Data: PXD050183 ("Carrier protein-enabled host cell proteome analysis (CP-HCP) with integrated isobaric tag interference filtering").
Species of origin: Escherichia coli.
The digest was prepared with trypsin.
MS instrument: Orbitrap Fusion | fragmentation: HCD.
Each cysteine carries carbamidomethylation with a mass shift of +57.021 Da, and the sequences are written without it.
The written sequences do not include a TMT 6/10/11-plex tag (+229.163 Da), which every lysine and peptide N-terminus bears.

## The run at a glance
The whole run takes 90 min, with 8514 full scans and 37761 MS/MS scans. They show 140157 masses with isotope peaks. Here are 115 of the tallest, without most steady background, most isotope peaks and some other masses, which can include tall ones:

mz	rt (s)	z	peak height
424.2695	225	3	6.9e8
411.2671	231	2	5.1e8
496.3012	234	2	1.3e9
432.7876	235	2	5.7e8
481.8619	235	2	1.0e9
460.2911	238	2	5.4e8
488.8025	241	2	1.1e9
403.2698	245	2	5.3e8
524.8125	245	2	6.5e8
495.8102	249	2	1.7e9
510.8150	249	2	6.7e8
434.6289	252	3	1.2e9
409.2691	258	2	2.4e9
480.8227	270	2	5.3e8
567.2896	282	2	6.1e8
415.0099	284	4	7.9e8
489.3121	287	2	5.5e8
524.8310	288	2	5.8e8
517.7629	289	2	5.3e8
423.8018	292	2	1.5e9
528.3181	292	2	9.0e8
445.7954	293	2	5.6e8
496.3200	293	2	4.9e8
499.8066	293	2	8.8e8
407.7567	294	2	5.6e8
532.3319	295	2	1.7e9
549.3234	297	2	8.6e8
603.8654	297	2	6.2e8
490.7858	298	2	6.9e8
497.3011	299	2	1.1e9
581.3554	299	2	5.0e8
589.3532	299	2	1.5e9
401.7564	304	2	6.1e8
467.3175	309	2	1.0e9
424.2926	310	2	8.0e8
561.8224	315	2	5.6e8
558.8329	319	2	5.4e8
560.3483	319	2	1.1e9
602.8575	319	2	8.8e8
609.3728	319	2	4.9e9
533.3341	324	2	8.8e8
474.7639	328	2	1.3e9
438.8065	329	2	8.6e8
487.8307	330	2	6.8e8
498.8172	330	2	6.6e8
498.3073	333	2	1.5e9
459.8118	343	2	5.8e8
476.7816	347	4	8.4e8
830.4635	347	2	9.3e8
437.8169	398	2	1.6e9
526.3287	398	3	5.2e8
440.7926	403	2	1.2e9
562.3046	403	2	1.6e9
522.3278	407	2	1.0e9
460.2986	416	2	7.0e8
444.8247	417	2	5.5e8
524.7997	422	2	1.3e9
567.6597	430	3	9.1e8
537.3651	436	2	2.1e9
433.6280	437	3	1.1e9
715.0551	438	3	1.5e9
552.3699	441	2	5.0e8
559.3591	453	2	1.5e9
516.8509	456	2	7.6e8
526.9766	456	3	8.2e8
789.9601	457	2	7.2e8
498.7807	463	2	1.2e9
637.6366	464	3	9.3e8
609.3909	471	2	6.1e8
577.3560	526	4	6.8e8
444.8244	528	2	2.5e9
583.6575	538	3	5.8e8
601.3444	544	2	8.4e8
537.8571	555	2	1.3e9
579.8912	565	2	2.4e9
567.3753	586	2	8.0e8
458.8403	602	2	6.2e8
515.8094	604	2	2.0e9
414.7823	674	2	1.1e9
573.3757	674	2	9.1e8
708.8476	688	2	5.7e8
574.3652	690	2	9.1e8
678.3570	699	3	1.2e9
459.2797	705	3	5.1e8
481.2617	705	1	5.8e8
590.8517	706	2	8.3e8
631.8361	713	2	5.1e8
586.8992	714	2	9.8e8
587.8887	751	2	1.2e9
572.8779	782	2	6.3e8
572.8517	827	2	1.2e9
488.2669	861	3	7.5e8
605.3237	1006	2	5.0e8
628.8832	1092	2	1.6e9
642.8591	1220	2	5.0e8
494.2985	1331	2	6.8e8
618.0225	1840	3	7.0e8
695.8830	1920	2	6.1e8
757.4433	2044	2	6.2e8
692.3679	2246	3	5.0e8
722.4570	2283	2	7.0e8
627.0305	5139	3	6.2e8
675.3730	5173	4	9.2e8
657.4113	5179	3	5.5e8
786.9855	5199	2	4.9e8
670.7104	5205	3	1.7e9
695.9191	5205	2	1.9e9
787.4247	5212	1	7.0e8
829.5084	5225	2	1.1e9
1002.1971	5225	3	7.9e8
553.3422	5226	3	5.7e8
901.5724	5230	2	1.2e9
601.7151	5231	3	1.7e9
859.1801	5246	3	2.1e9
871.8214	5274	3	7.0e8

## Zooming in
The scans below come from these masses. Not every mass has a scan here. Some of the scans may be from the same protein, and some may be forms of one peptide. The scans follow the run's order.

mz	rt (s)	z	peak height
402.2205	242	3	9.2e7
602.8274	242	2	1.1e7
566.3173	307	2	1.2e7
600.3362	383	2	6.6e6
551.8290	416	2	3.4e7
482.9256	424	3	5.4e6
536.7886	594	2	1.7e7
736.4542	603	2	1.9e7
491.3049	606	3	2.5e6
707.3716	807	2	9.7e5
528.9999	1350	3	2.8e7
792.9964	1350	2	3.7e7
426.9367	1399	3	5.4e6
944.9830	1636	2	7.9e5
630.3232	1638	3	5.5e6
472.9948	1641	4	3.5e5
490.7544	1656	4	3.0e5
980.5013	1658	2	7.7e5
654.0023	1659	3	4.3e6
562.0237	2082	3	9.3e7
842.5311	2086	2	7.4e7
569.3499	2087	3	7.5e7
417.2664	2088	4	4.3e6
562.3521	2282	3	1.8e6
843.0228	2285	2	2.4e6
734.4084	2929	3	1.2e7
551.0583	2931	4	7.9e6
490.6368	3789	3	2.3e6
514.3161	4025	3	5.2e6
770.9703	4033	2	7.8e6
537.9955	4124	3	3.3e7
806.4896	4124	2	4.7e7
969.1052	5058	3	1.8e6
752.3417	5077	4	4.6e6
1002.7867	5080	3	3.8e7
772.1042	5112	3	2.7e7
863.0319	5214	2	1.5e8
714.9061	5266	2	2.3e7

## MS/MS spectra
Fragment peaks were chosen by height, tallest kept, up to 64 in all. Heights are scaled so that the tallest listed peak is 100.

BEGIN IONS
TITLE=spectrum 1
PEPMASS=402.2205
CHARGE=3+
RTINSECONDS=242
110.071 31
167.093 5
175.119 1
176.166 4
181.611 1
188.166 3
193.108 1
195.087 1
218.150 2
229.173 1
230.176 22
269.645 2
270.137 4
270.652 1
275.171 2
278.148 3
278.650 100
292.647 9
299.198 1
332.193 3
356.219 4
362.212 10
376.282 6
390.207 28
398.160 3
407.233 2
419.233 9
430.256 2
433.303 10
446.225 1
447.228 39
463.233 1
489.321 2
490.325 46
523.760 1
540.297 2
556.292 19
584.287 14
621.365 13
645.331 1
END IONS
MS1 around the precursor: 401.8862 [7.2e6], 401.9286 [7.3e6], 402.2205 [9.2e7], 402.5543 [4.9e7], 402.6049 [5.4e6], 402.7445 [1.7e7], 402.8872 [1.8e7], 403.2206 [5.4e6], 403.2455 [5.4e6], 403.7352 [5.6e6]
Fragment ions: 110.071 [imm H], 292.647 [b3(2+)], 362.212 [a1], 376.282 [y1], 390.207 [b1], 419.233 [a2], 433.303 [y2], 447.228 [b2], 490.325 [y3], 556.292 [a3], 584.287 [b3], 621.365 [y4]
Candidates: {"CGHMGGK": "99%"}
Protein: Isocitrate lyase (aceA, P0A9G6)

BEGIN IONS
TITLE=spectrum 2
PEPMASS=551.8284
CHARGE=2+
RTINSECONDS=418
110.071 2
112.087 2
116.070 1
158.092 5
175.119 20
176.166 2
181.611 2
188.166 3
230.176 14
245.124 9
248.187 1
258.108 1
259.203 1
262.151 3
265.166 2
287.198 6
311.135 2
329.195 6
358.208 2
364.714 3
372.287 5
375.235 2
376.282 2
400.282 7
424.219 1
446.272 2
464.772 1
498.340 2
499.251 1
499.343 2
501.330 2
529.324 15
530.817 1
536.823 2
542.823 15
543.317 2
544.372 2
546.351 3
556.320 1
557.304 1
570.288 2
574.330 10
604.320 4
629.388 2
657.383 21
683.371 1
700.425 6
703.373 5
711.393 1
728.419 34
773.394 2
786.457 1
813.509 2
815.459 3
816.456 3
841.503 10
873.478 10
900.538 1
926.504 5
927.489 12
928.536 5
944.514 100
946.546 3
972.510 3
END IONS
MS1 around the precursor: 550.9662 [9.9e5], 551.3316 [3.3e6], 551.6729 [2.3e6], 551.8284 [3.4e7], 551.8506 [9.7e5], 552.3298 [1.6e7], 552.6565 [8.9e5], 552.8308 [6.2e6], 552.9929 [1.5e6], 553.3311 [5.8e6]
Fragment ions: 112.087 [imm R-17], 158.092 [y1-17], 175.119 [y1], 245.124 [y2-17], 258.108 [int(EQ)], 262.151 [y2], 358.208 [y3-17], 375.235 [y3], 446.272 [y4], 542.823 [p-18(2+)], 556.320 [y5-18], 557.304 [y5-17], 574.330 [y5], 657.383 [b4], 703.373 [y6], 711.393 [b5-17], 728.419 [b5], 816.456 [y7], 841.503 [b6], 900.538 [a7], 928.536 [b7]
Candidates: {"GIEQAISR": "99%"}
Protein: Isocitrate lyase (aceA, P0A9G6)

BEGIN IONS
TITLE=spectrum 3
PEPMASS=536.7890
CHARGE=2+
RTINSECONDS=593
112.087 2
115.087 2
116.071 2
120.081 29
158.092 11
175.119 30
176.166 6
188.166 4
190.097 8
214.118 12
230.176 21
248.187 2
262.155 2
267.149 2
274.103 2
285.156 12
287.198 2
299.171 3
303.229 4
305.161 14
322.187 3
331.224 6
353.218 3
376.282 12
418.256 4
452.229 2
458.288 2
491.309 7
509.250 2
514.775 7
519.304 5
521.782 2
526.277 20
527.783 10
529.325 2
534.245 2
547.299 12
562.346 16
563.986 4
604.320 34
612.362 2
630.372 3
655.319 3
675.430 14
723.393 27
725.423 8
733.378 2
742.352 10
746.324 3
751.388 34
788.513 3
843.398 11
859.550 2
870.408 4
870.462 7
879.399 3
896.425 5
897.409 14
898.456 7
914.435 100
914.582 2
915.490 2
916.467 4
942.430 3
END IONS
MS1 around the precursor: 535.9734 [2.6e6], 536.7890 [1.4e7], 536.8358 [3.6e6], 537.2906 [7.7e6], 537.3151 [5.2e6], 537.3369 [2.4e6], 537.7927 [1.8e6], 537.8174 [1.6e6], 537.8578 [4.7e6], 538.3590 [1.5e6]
Fragment ions: 112.087 [imm R-17], 120.081 [imm F], 158.092 [y1-17], 175.119 [y1], 274.103 [int(SEG)], 303.229 [a1], 305.161 [y2-17], 322.187 [y2], 331.224 [b1], 418.256 [b2], 452.229 [y3-17], 509.250 [y4-17], 519.304 [a3], 526.277 [y4], 527.783 [p-18(2+)], 547.299 [b3], 604.320 [b4], 655.319 [y5], 723.393 [a5], 733.378 [b5-18], 742.352 [y6], 751.388 [b5], 870.462 [a6], 898.456 [b6]
Candidates: {"TSEGFFR": "98%"}
Protein: Isocitrate lyase (aceA, P0A9G6)

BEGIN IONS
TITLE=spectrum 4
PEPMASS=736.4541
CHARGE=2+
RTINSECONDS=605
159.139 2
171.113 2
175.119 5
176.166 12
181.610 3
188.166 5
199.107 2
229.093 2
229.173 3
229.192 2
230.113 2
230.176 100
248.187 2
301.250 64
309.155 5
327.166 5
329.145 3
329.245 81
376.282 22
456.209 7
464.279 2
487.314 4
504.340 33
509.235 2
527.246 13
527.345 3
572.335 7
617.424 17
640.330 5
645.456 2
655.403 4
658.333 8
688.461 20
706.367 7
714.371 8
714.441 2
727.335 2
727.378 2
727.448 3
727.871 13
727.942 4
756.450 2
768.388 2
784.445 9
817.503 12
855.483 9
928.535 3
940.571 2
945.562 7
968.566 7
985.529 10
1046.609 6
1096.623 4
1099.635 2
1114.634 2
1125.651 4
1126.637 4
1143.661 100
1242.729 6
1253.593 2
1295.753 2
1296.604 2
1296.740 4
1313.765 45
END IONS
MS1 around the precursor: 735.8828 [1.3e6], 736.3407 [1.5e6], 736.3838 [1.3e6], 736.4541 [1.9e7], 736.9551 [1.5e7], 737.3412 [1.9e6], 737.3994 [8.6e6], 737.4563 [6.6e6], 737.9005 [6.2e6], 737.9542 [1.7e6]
Fragment ions: 171.113 [int(PT-28)], 199.107 [int(PT)], 230.113 [int(TQ)], 301.250 [a1], 309.155 [int(PTQ-18)], 327.166 [int(PTQ)], 329.145 [int(QEA)], 329.245 [b1], 376.282 [y1], 456.209 [int(PTQE)], 464.279 [y6-18(2+)], 487.314 [y2-17], 504.340 [y2], 527.246 [int(PTQEA)], 527.345 [b3], 572.335 [y8(2+)], 617.424 [y3], 640.330 [int(PTQEAI)], 655.403 [b4], 688.461 [y4], 727.448 [p-18(2+)], 727.942 [p-17(2+)], 756.450 [a5], 784.445 [b5], 817.503 [y5], 855.483 [b6], 928.535 [y6-17], 940.571 [a7], 945.562 [y6], 968.566 [b7], 1046.609 [y7], 1096.623 [b8], 1125.651 [y8-18], 1126.637 [y8-17], 1143.661 [y8]
Candidates: {"VPTQEAIQK": "99%"}
Protein: Isocitrate lyase (aceA, P0A9G6)

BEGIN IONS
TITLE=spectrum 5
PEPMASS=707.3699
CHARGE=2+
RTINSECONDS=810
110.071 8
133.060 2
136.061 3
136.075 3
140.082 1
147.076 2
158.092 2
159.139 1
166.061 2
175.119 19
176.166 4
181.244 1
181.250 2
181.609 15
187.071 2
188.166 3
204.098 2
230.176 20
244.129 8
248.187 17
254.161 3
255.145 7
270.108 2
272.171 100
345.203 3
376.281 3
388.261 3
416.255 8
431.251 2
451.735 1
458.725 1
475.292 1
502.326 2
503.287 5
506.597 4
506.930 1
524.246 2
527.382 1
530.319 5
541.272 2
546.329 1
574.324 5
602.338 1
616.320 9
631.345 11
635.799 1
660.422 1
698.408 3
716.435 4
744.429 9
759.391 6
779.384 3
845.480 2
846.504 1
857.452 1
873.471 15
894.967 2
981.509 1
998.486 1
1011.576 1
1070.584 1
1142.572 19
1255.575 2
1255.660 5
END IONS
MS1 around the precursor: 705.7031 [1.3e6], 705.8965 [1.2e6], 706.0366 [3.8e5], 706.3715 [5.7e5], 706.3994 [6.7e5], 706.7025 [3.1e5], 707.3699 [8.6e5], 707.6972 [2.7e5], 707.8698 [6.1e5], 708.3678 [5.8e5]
Fragment ions: 158.092 [y1-17], 175.119 [y1], 254.161 [y2-18], 255.145 [y2-17], 270.108 [int(PGD)], 272.171 [y2], 388.261 [a1], 416.255 [b1], 475.292 [a2], 503.287 [b2], 524.246 [y5-17], 541.272 [y5], 546.329 [a3], 574.324 [b3], 631.345 [b4], 716.435 [a5], 744.429 [b5], 845.480 [a6], 873.471 [b6], 998.486 [y10], 1142.572 [b9]
Candidates: {"WSAGIEPGDPR": "99%"}
Protein: Isocitrate lyase (aceA, P0A9G6)

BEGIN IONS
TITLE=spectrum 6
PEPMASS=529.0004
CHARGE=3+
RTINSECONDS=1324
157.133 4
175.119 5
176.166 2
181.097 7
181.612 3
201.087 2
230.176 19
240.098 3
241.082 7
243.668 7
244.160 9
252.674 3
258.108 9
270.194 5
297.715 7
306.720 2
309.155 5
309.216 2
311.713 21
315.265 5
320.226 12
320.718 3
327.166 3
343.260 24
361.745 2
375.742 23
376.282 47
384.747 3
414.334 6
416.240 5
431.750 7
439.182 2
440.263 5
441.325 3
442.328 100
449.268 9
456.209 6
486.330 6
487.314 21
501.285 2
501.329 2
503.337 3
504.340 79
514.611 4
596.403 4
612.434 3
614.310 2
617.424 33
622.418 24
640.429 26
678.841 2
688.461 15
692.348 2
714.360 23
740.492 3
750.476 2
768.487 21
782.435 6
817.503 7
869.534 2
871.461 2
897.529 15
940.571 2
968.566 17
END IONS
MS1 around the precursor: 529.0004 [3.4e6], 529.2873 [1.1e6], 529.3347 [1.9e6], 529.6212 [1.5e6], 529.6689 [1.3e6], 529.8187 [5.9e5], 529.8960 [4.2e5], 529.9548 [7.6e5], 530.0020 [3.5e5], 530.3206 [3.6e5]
Relative to scan 4, the neutral mass is about 113.09 Da heavier. Shared peaks include scan 4's y1, y2, y3, y4 and y5. Shifted by that mass: scan 4's b1 to 442.328 (b2 here), b3 to 640.429 (b4 here), b4 to 768.487 (b5 here), b5 to 897.529 (b6 here), b6 to 968.566 (b7 here).
Fragment ions: 201.087 [int(EA)], 244.160 [y2-17(2+)], 252.674 [y2(2+)], 309.216 [y3(2+)], 315.265 [a1], 343.260 [b1], 376.282 [y1], 414.334 [a2], 442.328 [b2], 486.330 [y2-18], 487.314 [y2-17], 504.340 [y2], 612.434 [a4], 617.424 [y3], 622.418 [b4-18], 640.429 [b4], 688.461 [y4], 740.492 [a5], 750.476 [b5-18], 768.487 [b5], 817.503 [y5], 869.534 [a6], 897.529 [b6], 940.571 [a7], 968.566 [b7]
Candidates: {"LVPTQEAIQK": "99%"}
Protein: Isocitrate lyase (aceA, P0A9G6)

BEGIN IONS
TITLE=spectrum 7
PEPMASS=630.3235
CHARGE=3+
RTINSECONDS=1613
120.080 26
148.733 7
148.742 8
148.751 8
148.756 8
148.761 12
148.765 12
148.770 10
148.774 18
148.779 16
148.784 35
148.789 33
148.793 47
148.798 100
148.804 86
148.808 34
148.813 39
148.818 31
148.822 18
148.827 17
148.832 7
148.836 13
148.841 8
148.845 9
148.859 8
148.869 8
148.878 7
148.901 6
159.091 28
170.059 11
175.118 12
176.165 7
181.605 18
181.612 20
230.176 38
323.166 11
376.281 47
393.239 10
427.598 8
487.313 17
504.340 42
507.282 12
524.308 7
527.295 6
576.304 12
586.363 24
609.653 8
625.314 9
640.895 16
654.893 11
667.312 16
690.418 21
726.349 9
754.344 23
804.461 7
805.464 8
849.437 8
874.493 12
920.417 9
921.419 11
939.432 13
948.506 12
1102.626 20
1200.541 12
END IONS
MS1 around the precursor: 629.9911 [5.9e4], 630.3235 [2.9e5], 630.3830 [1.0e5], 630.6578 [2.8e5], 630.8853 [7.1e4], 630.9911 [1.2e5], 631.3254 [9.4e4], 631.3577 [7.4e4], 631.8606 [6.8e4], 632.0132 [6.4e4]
Fragment ions: 120.080 [imm F], 159.091 [imm W], 376.281 [y1], 393.239 [b1], 487.313 [y2-17], 504.340 [y2], 507.282 [b2], 667.312 [b3], 690.418 [y3], 726.349 [a4], 754.344 [b4], 804.461 [y4], 920.417 [b6-18], 921.419 [b6-17]
Candidates: {"YNCSPSFNWQK": "99%"}
Protein: Isocitrate lyase (aceA, P0A9G6)

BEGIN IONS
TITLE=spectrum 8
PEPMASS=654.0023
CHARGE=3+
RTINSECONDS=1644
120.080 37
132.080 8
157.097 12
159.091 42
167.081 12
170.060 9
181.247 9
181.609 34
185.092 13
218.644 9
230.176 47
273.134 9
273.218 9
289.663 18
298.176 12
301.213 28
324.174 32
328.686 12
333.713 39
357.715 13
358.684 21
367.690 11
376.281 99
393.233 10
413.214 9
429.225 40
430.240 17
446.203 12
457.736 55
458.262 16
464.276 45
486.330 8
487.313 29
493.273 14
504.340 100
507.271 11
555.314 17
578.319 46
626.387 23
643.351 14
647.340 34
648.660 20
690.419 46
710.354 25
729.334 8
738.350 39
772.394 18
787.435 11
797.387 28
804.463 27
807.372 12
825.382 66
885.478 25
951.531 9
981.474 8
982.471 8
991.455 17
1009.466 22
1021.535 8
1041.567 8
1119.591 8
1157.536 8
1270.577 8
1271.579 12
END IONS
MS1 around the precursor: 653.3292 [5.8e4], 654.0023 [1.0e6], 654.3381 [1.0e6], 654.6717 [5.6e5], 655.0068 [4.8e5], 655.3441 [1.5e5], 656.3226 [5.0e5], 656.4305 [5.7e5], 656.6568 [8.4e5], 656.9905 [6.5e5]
Against scan 7, this peptide measures about 71.04 Da heavier. Recurring here: that scan's y1, y2, y3 and y4. Shifted by that mass: scan 7's b1 to 464.276 (b2 here), b2 to 578.319 (b3 here), b3 to 738.350 (b4 here), b4 to 825.382 (b5 here).
Fragment ions: 120.080 [imm F], 157.097 [int(SP-28)], 159.091 [imm W], 167.081 [int(SP-18)], 185.092 [int(SP)], 273.218 [a1], 301.213 [b1], 376.281 [y1], 464.276 [b2], 486.330 [y2-18], 487.313 [y2-17], 504.340 [y2], 578.319 [b3], 690.419 [y3], 710.354 [a4], 738.350 [b4], 787.435 [y4-17], 797.387 [a5], 804.463 [y4], 807.372 [b5-18], 825.382 [b5], 951.531 [y5], 981.474 [a7], 982.471 [a7 isotope], 991.455 [b7-18], 1009.466 [b7], 1021.535 [y6-17], 1270.577 [b9], 1271.579 [b9 isotope]
Candidates: {"AYNCSPSFNWQK": "99%"}
Protein: Isocitrate lyase (aceA, P0A9G6)

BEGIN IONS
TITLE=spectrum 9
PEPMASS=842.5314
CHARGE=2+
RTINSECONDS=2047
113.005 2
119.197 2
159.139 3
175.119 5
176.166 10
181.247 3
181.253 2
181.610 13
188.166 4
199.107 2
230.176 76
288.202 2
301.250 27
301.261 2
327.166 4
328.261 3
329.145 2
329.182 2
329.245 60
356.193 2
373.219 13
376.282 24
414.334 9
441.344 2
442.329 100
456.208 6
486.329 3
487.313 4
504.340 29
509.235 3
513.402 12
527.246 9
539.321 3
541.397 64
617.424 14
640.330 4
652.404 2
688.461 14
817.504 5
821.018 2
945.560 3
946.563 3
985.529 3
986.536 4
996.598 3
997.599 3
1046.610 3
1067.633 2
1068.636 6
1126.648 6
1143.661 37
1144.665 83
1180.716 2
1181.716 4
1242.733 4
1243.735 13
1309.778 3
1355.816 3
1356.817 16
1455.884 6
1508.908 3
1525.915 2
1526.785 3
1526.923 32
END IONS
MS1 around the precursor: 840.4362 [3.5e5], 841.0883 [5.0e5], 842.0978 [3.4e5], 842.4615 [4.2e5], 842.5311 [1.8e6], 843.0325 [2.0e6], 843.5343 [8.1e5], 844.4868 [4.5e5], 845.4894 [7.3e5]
Relative to scan 6, this peptide measures about 99.07 Da heavier. Shared peaks include scan 6's y1, y2, y3, y4 and y5. Shifted by that mass: scan 6's b1 to 442.329 (b2 here), b2 to 541.397 (b3 here), b6 to 996.598 (b7 here), b7 to 1067.633 (b8 here).
Fragment ions: 199.107 [int(PT)], 301.250 [a1], 327.166 [int(PTQ)], 329.145 [int(QEA)], 329.245 [b1], 376.282 [y1], 414.334 [a2], 442.329 [b2], 456.208 [int(PTQE)], 486.329 [y2-18], 487.313 [y2-17], 504.340 [y2], 513.402 [a3], 527.246 [int(PTQEA)], 541.397 [b3], 617.424 [y3], 640.330 [int(PTQEAI)], 688.461 [y4], 817.504 [y5], 945.560 [y6], 946.563 [y6 isotope], 996.598 [b7], 1046.610 [y7], 1067.633 [b8], 1126.648 [y8-17], 1143.661 [y8], 1180.716 [b9], 1242.733 [y9], 1355.816 [y10]
Candidates: {"VLVPTQEAIQK": "99%"}
Protein: Isocitrate lyase (aceA, P0A9G6)

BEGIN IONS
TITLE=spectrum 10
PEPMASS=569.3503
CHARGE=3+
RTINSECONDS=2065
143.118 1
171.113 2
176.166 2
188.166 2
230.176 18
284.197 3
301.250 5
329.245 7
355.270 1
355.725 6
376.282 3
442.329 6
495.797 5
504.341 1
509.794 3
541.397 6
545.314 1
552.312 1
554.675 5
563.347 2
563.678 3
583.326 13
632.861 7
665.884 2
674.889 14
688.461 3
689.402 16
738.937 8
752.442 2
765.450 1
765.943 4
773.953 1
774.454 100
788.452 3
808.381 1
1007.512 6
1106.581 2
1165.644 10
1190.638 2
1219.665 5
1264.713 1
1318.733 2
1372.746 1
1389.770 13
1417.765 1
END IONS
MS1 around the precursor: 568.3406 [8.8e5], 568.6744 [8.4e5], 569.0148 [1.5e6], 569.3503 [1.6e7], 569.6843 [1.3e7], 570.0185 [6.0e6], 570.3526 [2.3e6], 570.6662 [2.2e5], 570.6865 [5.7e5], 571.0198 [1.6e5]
Against scan 9, this peptide measures about 21.98 Da heavier. Shared peaks include that scan's b1, b2, b3, y1, y2 and y4. Shifted by that mass: that scan's y8 to 1165.644, y9 to 1264.713.
Fragment ions: 301.250 [a1], 329.245 [b1], 376.282 [y1], 442.329 [b2], 504.341 [y2], 541.397 [b3], 563.347 [p-18(3+)], 563.678 [p-17(3+)], 583.326 [y8(2+)], 632.861 [y9(2+)], 688.461 [y4], 689.402 [y10(2+)], 1165.644 [y8], 1264.713 [y9]
Candidates: {"VLVPTQEAIQK with a sodium ion in place of a proton (+21.982 Da); the site is not settled": "90%"}
Protein: Isocitrate lyase (aceA, P0A9G6)

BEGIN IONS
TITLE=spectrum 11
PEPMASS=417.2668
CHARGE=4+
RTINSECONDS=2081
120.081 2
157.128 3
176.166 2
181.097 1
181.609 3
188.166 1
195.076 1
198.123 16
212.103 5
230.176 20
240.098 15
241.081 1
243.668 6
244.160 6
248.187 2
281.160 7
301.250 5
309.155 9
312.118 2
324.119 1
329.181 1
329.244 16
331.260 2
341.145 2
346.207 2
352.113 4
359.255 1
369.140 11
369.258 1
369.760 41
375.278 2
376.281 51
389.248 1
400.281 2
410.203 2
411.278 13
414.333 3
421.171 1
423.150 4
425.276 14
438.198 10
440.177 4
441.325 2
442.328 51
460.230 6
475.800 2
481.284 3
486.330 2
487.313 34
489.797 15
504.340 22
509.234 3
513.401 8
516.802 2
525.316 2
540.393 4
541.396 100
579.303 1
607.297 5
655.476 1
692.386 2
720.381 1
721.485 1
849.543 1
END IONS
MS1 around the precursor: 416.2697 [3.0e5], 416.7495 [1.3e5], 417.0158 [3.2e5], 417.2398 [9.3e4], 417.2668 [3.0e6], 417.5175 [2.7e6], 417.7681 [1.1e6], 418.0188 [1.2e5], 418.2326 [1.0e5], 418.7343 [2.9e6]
Against scan 9, the neutral mass is about 18.01 Da lighter. Shared peaks include that scan's b1, b2, b3, y1 and y2.
Fragment ions: 244.160 [y2-17(2+)], 301.250 [a1], 329.244 [b1], 359.255 [y1-17], 376.281 [y1], 414.333 [a2], 442.328 [b2], 486.330 [y2-18], 487.313 [y2-17], 504.340 [y2], 513.401 [a3], 541.396 [b3], 721.485 [b5], 849.543 [b6]
Candidates: {"VLVPT(-h2o)QEAIQK": "80%", "VLVPTQE(-h2o)AIQK": "5%"}
Protein: Isocitrate lyase (aceA, P0A9G6)

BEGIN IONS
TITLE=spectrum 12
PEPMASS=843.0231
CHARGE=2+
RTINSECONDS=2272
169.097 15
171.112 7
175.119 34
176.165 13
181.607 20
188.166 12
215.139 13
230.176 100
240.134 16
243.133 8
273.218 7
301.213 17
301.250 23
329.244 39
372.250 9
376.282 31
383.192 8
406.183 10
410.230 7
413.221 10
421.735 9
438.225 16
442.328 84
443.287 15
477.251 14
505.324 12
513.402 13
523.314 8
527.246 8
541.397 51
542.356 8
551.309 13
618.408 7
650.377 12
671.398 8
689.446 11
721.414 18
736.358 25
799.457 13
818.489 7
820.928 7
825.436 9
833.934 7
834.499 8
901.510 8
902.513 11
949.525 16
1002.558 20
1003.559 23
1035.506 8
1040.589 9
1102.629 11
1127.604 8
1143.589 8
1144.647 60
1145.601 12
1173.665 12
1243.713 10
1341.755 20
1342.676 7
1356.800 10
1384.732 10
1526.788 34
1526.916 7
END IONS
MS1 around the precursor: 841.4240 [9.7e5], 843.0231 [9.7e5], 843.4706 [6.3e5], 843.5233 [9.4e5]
Against scan 9, this peptide measures about 0.98 Da heavier. Recurring here: scan 9's b1, b2, b3 and y1. Shifted by that mass: scan 9's y2 to 505.324, y3 to 618.408, y4 to 689.446, y5 to 818.489, y8 to 1144.647.
Fragment ions: 301.250 [a1], 329.244 [b1], 376.282 [y1], 442.328 [b2], 505.324 [y2], 513.402 [a3], 541.397 [b3], 618.408 [y3], 689.446 [y4], 818.489 [y5], 834.499 [p-17(2+)], 1127.604 [y8-17], 1144.647 [y8], 1243.713 [y9], 1356.800 [y10]
Candidates: {"VLVPTQEAIQ(deam)K": "99%"}
Protein: Isocitrate lyase (aceA, P0A9G6)

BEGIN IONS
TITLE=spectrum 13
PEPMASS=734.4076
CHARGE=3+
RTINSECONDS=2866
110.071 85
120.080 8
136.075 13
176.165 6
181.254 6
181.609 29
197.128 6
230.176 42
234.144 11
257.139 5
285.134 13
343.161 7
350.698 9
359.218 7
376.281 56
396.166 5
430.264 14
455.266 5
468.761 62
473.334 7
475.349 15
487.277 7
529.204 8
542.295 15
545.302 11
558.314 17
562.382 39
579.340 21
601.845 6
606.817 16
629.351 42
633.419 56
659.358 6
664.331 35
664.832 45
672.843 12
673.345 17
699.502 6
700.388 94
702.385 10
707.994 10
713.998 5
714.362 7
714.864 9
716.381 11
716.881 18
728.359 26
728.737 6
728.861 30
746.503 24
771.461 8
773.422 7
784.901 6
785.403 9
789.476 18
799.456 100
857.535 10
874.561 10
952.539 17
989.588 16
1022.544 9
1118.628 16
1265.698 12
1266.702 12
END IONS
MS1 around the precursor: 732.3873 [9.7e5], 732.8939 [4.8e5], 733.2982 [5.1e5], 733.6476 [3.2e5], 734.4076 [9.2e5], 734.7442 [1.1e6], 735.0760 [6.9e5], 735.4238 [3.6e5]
Fragment ions: 110.071 [imm H], 120.080 [imm F], 257.139 [int(HF-28)], 285.134 [int(HF)], 359.218 [b1], 376.281 [y1], 468.761 [b8(2+)], 475.349 [y2], 487.277 [b3], 529.204 [int(HFED)], 542.295 [b9(2+)], 558.314 [b4], 562.382 [y3], 606.817 [b10(2+)], 629.351 [b5], 633.419 [y4], 664.331 [b11(2+)], 664.832 [b11(2+) isotope], 700.388 [b6], 728.359 [b12(2+)], 728.737 [p-17(3+)], 728.861 [b12(2+) isotope], 746.503 [y5], 771.461 [a7], 784.901 [b13(2+)], 785.403 [b13(2+) isotope], 799.456 [b7], 857.535 [y6-17], 874.561 [y6], 989.588 [y7], 1118.628 [y8], 1265.698 [y9], 1266.702 [y9 isotope]
Candidates: {"EAGAAAVHFEDQLASVK": "99%"}
Protein: Isocitrate lyase (aceA, P0A9G6)

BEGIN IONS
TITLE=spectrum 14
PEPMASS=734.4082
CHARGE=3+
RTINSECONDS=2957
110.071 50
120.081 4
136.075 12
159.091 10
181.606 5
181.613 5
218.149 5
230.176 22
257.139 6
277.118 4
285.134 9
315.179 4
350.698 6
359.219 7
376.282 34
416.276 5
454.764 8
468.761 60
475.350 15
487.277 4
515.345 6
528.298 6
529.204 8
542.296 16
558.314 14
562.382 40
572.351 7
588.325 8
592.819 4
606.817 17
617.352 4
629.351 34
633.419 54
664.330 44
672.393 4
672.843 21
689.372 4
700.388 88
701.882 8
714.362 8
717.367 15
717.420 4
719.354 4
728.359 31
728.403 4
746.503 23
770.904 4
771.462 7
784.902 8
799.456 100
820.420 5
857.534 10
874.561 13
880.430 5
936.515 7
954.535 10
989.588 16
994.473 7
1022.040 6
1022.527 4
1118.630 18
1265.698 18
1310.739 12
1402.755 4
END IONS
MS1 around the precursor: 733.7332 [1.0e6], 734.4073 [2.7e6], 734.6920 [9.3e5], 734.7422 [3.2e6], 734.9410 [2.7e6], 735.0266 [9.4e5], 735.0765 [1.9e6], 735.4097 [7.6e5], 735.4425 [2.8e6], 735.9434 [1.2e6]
The same precursor as scan 13, but 2 min later. Shared peaks include scan 13's y2, y3, y4, y5, y6, y7, y8 and y9.
Fragment ions: 110.071 [imm H], 120.081 [imm F], 257.139 [int(HF-28)], 277.118 [int(FE)], 285.134 [int(HF)], 359.219 [b1], 376.282 [y1], 468.761 [b8(2+)], 475.350 [y2], 487.277 [b3], 529.204 [int(HFED)], 542.296 [b9(2+)], 558.314 [b4], 562.382 [y3], 606.817 [b10(2+)], 629.351 [b5], 633.419 [y4], 664.330 [b11(2+)], 672.393 [a6], 700.388 [b6], 701.882 [y10(2+)], 719.354 [b12-18(2+)], 728.359 [b12(2+)], 728.403 [p-18(3+)], 746.503 [y5], 771.462 [a7], 784.902 [b13(2+)], 799.456 [b7], 820.420 [b14(2+)], 857.534 [y6-17], 874.561 [y6], 936.515 [b8], 989.588 [y7], 1118.630 [y8], 1265.698 [y9], 1402.755 [y10]
Candidates: {"EAGAAAVHFEDQLASVK": "99%"}
Protein: Isocitrate lyase (aceA, P0A9G6)

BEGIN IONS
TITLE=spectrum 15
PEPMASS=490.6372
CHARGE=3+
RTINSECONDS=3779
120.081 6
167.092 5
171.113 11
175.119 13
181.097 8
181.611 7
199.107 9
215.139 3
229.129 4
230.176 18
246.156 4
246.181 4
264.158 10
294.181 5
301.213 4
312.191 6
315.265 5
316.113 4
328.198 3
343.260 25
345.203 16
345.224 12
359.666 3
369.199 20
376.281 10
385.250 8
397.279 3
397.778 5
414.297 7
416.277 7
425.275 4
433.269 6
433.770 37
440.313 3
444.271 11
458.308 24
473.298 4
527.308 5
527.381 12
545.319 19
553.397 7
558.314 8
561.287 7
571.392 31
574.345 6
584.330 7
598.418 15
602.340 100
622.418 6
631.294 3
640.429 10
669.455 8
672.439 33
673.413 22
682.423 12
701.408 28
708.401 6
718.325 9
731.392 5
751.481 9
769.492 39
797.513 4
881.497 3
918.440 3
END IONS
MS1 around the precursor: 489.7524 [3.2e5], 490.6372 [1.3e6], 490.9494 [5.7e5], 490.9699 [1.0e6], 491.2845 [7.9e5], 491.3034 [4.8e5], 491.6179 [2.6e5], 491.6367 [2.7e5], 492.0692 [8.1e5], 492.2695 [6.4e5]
Fragment ions: 171.113 [int(VA)], 175.119 [y1], 181.097 [int(PT-18)], 199.107 [int(PT)], 215.139 [int(TL)], 229.129 [y2-17], 246.156 [y2], 294.181 [int(PTL-18)], 312.191 [int(PTL)], 328.198 [y3-17], 345.224 [y3], 385.250 [y7(2+)], 397.279 [int(LLVA)], 425.275 [int(PTLL)], 458.308 [y4], 571.392 [y5], 602.340 [b4], 672.439 [y6], 701.408 [b5], 751.481 [y7-18], 769.492 [y7], 881.497 [b7-18]
Candidates: {"DVTGVPTLLVAR": "99%"}
Protein: Isocitrate lyase (aceA, P0A9G6)

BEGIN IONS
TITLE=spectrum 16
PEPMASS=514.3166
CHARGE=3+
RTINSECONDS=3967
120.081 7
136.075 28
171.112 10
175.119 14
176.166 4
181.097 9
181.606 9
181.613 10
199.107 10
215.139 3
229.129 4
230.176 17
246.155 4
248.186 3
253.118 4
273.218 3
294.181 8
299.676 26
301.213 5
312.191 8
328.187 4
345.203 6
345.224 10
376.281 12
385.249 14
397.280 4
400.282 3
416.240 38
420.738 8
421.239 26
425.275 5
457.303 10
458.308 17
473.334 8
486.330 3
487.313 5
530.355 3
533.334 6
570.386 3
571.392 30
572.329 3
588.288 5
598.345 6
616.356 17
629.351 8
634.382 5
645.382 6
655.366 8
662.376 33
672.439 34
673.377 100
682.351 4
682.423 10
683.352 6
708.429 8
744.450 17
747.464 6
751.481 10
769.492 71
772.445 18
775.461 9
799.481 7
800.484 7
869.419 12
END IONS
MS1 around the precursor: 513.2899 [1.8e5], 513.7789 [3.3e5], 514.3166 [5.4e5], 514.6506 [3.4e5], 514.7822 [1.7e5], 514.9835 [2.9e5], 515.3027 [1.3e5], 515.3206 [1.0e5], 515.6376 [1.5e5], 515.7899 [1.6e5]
Relative to scan 15, the neutral mass is about 71.04 Da heavier. Shared peaks include scan 15's y1, y2, y3, y4, y5, y6, y7 and y7(2+). Moved by the same mass: scan 15's b4 to 673.377 (b5 here), b5 to 772.445 (b6 here).
Fragment ions: 171.112 [int(VA)], 175.119 [y1], 181.097 [int(PT-18)], 199.107 [int(PT)], 215.139 [int(TL)], 229.129 [y2-17], 246.155 [y2], 294.181 [int(PTL-18)], 312.191 [int(PTL)], 345.224 [y3], 385.249 [y7(2+)], 397.280 [int(LLVA)], 425.275 [int(PTLL)], 458.308 [y4], 571.392 [y5], 598.345 [b4-18], 616.356 [b4], 655.366 [b5-18], 672.439 [y6], 673.377 [b5], 751.481 [y7-18], 769.492 [y7], 772.445 [b6]
Candidates: {"ADVTGVPTLLVAR": "99%"}
Protein: Isocitrate lyase (aceA, P0A9G6)

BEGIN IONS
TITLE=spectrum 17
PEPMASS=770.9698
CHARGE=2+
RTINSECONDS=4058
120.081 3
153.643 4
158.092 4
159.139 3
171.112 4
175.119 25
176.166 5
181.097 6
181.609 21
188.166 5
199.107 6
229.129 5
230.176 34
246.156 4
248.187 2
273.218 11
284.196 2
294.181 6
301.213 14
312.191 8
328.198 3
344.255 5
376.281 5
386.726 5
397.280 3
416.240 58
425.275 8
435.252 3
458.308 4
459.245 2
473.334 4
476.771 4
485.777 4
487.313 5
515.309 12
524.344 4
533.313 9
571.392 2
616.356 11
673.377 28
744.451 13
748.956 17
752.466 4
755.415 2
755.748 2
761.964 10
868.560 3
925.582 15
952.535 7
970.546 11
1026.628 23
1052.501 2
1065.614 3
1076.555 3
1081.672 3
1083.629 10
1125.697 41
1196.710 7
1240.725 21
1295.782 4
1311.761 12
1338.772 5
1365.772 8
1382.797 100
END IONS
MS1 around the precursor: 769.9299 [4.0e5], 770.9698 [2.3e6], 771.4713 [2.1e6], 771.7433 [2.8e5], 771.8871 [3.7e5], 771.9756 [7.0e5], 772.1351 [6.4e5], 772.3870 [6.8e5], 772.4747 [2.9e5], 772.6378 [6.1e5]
Same neutral mass as scan 16, in a different charge state, but 2 min later. The peaks in common include scan 16's b4, b5, y1, y2, y4 and y5.
Fragment ions: 158.092 [y1-17], 171.112 [int(VA)], 175.119 [y1], 181.097 [int(PT-18)], 199.107 [int(PT)], 229.129 [y2-17], 246.156 [y2], 284.196 [int(LVA)], 294.181 [int(PTL-18)], 312.191 [int(PTL)], 328.198 [y3-17], 397.280 [int(LLVA)], 416.240 [b2], 425.275 [int(PTLL)], 458.308 [y4], 487.313 [a3], 515.309 [b3], 524.344 [int(PTLLV)], 571.392 [y5], 616.356 [b4], 673.377 [b5], 752.466 [y7-17], 761.964 [p-18(2+)], 868.560 [y8], 925.582 [y9], 952.535 [b8-18], 970.546 [b8], 1026.628 [y10], 1065.614 [b9-18], 1083.629 [b9], 1125.697 [y11], 1196.710 [b10], 1240.725 [y12], 1295.782 [b11]
Candidates: {"ADVTGVPTLLVAR": "99%"}
Protein: Isocitrate lyase (aceA, P0A9G6)

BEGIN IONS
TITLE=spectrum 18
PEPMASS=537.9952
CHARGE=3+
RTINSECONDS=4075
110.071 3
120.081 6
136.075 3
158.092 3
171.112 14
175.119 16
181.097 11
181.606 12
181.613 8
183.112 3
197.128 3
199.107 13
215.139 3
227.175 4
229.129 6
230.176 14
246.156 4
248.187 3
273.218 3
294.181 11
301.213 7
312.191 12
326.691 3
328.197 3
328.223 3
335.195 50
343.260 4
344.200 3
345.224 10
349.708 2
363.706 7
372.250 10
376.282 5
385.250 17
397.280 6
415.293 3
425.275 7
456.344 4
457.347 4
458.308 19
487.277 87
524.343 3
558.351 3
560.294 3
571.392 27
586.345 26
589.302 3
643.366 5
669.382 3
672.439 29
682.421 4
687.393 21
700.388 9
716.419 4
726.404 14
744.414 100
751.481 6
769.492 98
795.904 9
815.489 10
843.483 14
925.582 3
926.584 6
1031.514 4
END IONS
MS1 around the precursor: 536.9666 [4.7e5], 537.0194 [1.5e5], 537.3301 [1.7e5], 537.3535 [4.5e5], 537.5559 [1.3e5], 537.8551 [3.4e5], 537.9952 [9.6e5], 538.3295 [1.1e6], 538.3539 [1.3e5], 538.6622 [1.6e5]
Compared with scan 16, the neutral mass is about 71.04 Da heavier. Recurring here: that scan's y1, y2, y3, y4, y5, y6, y7 and y7(2+). Shifted by that mass: that scan's b4 to 687.393 (b5 here), b5 to 744.414 (b6 here), b6 to 843.483 (b7 here).
Fragment ions: 158.092 [y1-17], 171.112 [int(VA)], 175.119 [y1], 181.097 [int(PT-18)], 197.128 [int(VP)], 199.107 [int(PT)], 215.139 [int(TL)], 227.175 [int(LL)], 229.129 [y2-17], 246.156 [y2], 294.181 [int(PTL-18)], 312.191 [int(PTL)], 328.197 [y3-17], 328.223 [int(TLL)], 345.224 [y3], 385.250 [y7(2+)], 397.280 [int(LLVA)], 425.275 [int(PTLL)], 458.308 [y4], 524.343 [int(PTLLV)], 571.392 [y5], 669.382 [b5-18], 672.439 [y6], 687.393 [b5], 726.404 [b6-18], 744.414 [b6], 751.481 [y7-18], 769.492 [y7], 843.483 [b7], 925.582 [y9]
Candidates: {"AADVTGVPTLLVAR": "99%"}
Protein: Isocitrate lyase (aceA, P0A9G6)

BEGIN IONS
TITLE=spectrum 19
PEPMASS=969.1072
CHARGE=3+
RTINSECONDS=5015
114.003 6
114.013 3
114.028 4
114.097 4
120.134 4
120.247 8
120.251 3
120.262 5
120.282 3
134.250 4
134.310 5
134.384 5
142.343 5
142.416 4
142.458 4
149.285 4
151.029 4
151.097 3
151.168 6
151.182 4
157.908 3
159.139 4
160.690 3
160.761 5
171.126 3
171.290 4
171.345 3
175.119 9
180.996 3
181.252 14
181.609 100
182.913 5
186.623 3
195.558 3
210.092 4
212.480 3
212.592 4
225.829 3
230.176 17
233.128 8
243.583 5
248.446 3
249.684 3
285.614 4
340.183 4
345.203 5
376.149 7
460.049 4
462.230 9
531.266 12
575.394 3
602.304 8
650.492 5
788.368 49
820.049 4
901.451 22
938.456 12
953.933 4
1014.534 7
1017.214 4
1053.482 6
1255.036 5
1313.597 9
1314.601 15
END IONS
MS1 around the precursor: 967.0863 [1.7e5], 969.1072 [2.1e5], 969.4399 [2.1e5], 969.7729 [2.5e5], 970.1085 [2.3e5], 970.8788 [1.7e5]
Fragment ions: 175.119 [y1], 345.203 [b1], 376.149 [int(DPY)], 462.230 [y4], 531.266 [b3], 602.304 [b4], 788.368 [b6], 901.451 [b7], 938.456 [y8], 1014.534 [b8], 1053.482 [y9], 1313.597 [y11], 1314.601 [y11 isotope]
Candidates: {"DADAADLITSDCDPYDSEFITGER": "90%"}
Protein: Isocitrate lyase (aceA, P0A9G6)

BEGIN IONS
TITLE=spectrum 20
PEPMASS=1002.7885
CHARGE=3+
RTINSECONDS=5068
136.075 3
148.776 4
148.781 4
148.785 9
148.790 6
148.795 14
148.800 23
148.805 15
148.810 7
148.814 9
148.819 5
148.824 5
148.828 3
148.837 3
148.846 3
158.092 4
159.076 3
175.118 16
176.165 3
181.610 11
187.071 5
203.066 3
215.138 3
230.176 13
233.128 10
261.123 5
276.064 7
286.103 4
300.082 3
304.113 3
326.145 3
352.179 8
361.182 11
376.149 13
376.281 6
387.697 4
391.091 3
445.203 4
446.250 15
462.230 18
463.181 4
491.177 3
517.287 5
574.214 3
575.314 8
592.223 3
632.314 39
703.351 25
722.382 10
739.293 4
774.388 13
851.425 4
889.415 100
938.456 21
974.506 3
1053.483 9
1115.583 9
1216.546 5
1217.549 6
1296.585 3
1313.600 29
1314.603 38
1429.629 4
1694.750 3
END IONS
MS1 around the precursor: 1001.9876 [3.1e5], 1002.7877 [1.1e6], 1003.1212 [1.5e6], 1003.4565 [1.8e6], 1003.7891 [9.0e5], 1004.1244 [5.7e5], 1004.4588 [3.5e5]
Compared with scan 19, the neutral mass is about 101.04 Da heavier. Shared peaks include that scan's y1, y4, y8, y9 and y11. Shifted by that mass: that scan's b1 to 446.250 (b2 here), b3 to 632.314 (b4 here), b4 to 703.351 (b5 here), b6 to 889.415 (b7 here), b8 to 1115.583 (b9 here).
Fragment ions: 136.075 [imm Y], 158.092 [y1-17], 159.076 [int(TG)], 175.118 [y1], 187.071 [int(DA)], 203.066 [int(SD)], 215.138 [int(IT)], 233.128 [int(PY-28)], 261.123 [int(PY)], 276.064 [int(DC)], 286.103 [int(TSD-18)], 304.113 [int(TSD)], 361.182 [y3], 376.149 [int(DPY)], 391.091 [int(DCD)], 445.203 [y4-17], 446.250 [b2], 462.230 [y4], 463.181 [int(PYDS)], 491.177 [int(DPYD)], 517.287 [b3], 575.314 [y5], 592.223 [int(PYDSE)], 632.314 [b4], 703.351 [b5], 722.382 [y6], 739.293 [int(PYDSEF)], 774.388 [b6], 851.425 [y7], 889.415 [b7], 938.456 [y8], 1053.483 [y9], 1115.583 [b9], 1216.546 [y10], 1217.549 [y10 isotope], 1296.585 [y11-17], 1313.600 [y11], 1314.603 [y11 isotope]
Candidates: {"TDADAADLITSDCDPYDSEFITGER": "99%"}
Protein: Isocitrate lyase (aceA, P0A9G6)

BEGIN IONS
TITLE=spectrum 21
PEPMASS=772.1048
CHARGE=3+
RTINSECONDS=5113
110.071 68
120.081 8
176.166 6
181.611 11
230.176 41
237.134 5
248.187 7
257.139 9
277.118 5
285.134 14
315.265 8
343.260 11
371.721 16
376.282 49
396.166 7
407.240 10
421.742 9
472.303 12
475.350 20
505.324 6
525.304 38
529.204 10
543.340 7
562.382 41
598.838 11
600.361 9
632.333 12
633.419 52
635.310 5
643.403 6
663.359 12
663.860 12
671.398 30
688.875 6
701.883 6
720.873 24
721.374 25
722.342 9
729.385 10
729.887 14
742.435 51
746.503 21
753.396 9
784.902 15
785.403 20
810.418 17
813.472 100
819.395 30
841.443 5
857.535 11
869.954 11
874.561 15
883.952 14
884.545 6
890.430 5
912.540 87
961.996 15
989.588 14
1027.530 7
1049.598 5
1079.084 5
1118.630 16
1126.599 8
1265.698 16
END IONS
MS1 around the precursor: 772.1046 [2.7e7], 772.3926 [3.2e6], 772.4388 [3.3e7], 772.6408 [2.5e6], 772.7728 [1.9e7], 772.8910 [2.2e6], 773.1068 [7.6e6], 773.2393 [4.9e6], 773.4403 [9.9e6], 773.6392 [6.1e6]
Compared with scan 14, the neutral mass is about 113.09 Da heavier. The peaks in common include scan 14's y3, y4, y5, y6, y7, y8, y9 and y10(2+). Shifted by that mass: that scan's b1 to 472.303 (b2 here), b3 to 600.361 (b4 here), b4 to 671.398 (b5 here), b5 to 742.435 (b6 here), b6 to 813.472 (b7 here).
Fragment ions: 110.071 [imm H], 120.081 [imm F], 237.134 [int(VH)], 257.139 [int(HF-28)], 277.118 [int(FE)], 285.134 [int(HF)], 315.265 [a1], 343.260 [b1], 376.282 [y1], 472.303 [b2], 475.350 [y2], 525.304 [b9(2+)], 529.204 [int(HFED)], 543.340 [b3], 562.382 [y3], 598.838 [b10(2+)], 600.361 [b4], 633.419 [y4], 643.403 [a5], 663.359 [b11(2+)], 663.860 [b11(2+) isotope], 671.398 [b5], 701.883 [y10(2+)], 720.873 [b12(2+)], 721.374 [b12(2+) isotope], 742.435 [b6], 746.503 [y5], 784.902 [b13(2+)], 785.403 [b13(2+) isotope], 813.472 [b7], 841.443 [b14(2+)], 857.535 [y6-17], 874.561 [y6], 884.545 [a8], 912.540 [b8], 989.588 [y7], 1049.598 [b9], 1118.630 [y8], 1265.698 [y9]
Candidates: {"IEAGAAAVHFEDQLASVK": "99%"}
Protein: Isocitrate lyase (aceA, P0A9G6)

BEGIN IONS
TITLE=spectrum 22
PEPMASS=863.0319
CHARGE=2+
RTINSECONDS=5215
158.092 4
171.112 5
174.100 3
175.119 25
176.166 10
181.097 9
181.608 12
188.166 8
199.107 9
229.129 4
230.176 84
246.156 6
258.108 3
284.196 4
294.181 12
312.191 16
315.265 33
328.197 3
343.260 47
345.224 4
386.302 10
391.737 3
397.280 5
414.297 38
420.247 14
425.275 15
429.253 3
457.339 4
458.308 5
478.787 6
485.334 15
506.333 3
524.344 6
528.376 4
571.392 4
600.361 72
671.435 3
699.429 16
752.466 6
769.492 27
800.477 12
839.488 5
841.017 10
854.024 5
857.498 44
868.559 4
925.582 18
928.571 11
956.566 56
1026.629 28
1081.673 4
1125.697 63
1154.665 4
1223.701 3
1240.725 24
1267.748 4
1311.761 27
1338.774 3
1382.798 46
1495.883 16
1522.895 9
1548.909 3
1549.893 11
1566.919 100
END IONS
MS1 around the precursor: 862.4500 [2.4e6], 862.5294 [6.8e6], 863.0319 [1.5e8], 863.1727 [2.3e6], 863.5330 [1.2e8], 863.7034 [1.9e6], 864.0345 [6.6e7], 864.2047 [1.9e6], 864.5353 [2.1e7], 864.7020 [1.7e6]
Compared with scan 18, the neutral mass is about 113.09 Da heavier. The peaks in common include scan 18's y1, y2, y3, y4, y5, y7 and y9. Shifted by that mass: that scan's b5 to 800.477 (b6 here), b6 to 857.498 (b7 here), b7 to 956.566 (b8 here).
Fragment ions: 158.092 [y1-17], 171.112 [int(VA)], 175.119 [y1], 181.097 [int(PT-18)], 199.107 [int(PT)], 229.129 [y2-17], 246.156 [y2], 258.108 [int(AAD)], 284.196 [int(LVA)], 294.181 [int(PTL-18)], 312.191 [int(PTL)], 328.197 [y3-17], 345.224 [y3], 397.280 [int(LLVA)], 425.275 [int(PTLL)], 458.308 [y4], 524.344 [int(PTLLV)], 571.392 [y5], 699.429 [b5], 752.466 [y7-17], 769.492 [y7], 800.477 [b6], 839.488 [b7-18], 854.024 [p-18(2+)], 857.498 [b7], 868.559 [y8], 925.582 [y9], 928.571 [a8], 956.566 [b8], 1026.629 [y10], 1125.697 [y11], 1154.665 [b10], 1223.701 [y12-17], 1240.725 [y12], 1267.748 [b11], 1311.761 [y13], 1382.798 [y14]
Candidates: {"LAADVTGVPTLLVAR": "99%"}
Protein: Isocitrate lyase (aceA, P0A9G6)

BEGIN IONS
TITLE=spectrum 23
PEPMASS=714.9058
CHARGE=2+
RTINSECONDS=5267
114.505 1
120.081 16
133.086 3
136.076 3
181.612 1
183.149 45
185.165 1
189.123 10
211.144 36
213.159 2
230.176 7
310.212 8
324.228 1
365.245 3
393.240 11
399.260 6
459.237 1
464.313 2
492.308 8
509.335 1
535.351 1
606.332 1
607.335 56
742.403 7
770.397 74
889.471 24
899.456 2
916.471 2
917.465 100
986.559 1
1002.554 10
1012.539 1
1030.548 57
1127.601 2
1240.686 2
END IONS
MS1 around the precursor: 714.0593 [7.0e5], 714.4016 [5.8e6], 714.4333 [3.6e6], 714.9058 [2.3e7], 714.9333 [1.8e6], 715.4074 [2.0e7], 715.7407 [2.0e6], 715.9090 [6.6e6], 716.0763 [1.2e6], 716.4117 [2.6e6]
Fragment ions: 120.081 [imm F], 136.076 [imm Y], 183.149 [int(LP-28)], 185.165 [int(IV-28)], 189.123 [y2], 211.144 [int(LP)], 213.159 [int(IV)], 310.212 [int(PIV)], 324.228 [int(LPI)], 365.245 [a1], 393.240 [b1], 399.260 [y4], 464.313 [a2], 492.308 [b2], 607.335 [b3], 742.403 [a4], 770.397 [b4], 889.471 [a5], 899.456 [b5-18], 917.465 [b5], 1002.554 [a6], 1012.539 [b6-18], 1030.548 [b6], 1127.601 [b7], 1240.686 [b8]
Candidates: {"YVDYFLPIVA": "99%"}
Protein: Isocitrate lyase (aceA, P0A9G6)

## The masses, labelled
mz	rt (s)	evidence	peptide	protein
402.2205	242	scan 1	CGHMGGK	aceA
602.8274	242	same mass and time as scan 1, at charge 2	CGHMGGK	aceA
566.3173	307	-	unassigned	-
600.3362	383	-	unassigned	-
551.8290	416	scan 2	GIEQAISR	aceA
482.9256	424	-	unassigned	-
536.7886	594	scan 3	TSEGFFR	aceA
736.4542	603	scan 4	VPTQEAIQK	aceA
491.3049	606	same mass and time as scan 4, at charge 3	VPTQEAIQK	aceA
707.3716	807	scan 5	WSAGIEPGDPR	aceA
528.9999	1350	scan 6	LVPTQEAIQK	aceA
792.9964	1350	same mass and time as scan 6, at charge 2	LVPTQEAIQK	aceA
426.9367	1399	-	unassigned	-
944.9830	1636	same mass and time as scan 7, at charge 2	YNCSPSFNWQK	aceA
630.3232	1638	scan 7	YNCSPSFNWQK	aceA
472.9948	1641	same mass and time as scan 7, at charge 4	YNCSPSFNWQK	aceA
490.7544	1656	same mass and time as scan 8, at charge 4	AYNCSPSFNWQK	aceA
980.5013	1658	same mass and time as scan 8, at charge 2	AYNCSPSFNWQK	aceA
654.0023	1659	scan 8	AYNCSPSFNWQK	aceA
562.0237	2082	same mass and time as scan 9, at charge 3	VLVPTQEAIQK	aceA
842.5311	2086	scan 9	VLVPTQEAIQK	aceA
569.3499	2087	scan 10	VLVPTQEAIQK plus a sodium ion in place of a proton (+21.982 Da), site not determined	aceA
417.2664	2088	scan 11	VLVPT(-h2o)QEAIQK (site uncertain)	aceA
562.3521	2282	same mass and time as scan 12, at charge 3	VLVPTQEAIQ(deam)K	aceA
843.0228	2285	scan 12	VLVPTQEAIQ(deam)K	aceA
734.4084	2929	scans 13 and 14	EAGAAAVHFEDQLASVK	aceA
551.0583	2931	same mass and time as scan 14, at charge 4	EAGAAAVHFEDQLASVK	aceA
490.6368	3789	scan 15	DVTGVPTLLVAR	aceA
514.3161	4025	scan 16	ADVTGVPTLLVAR	aceA
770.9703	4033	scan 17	ADVTGVPTLLVAR	aceA
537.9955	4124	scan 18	AADVTGVPTLLVAR	aceA
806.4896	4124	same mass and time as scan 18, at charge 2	AADVTGVPTLLVAR	aceA
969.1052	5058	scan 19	DADAADLITSDCDPYDSEFITGER	aceA
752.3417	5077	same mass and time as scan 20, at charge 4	TDADAADLITSDCDPYDSEFITGER	aceA
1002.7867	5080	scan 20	TDADAADLITSDCDPYDSEFITGER	aceA
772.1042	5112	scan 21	IEAGAAAVHFEDQLASVK	aceA
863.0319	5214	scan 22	LAADVTGVPTLLVAR	aceA
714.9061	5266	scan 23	YVDYFLPIVA	aceA

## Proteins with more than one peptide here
- Scans 1, 2, 3, 4, 5, 6, 7, 8, 9, 10, 11, 12, 13, 14, 15, 16, 17, 18, 19, 20, 21, 22 and 23: 18 peptides of Isocitrate lyase (aceA, P0A9G6). These scans cover residues 136-156, 176-193, 195-212, 218-264, 268-275 and 315-326 of its 434 residues.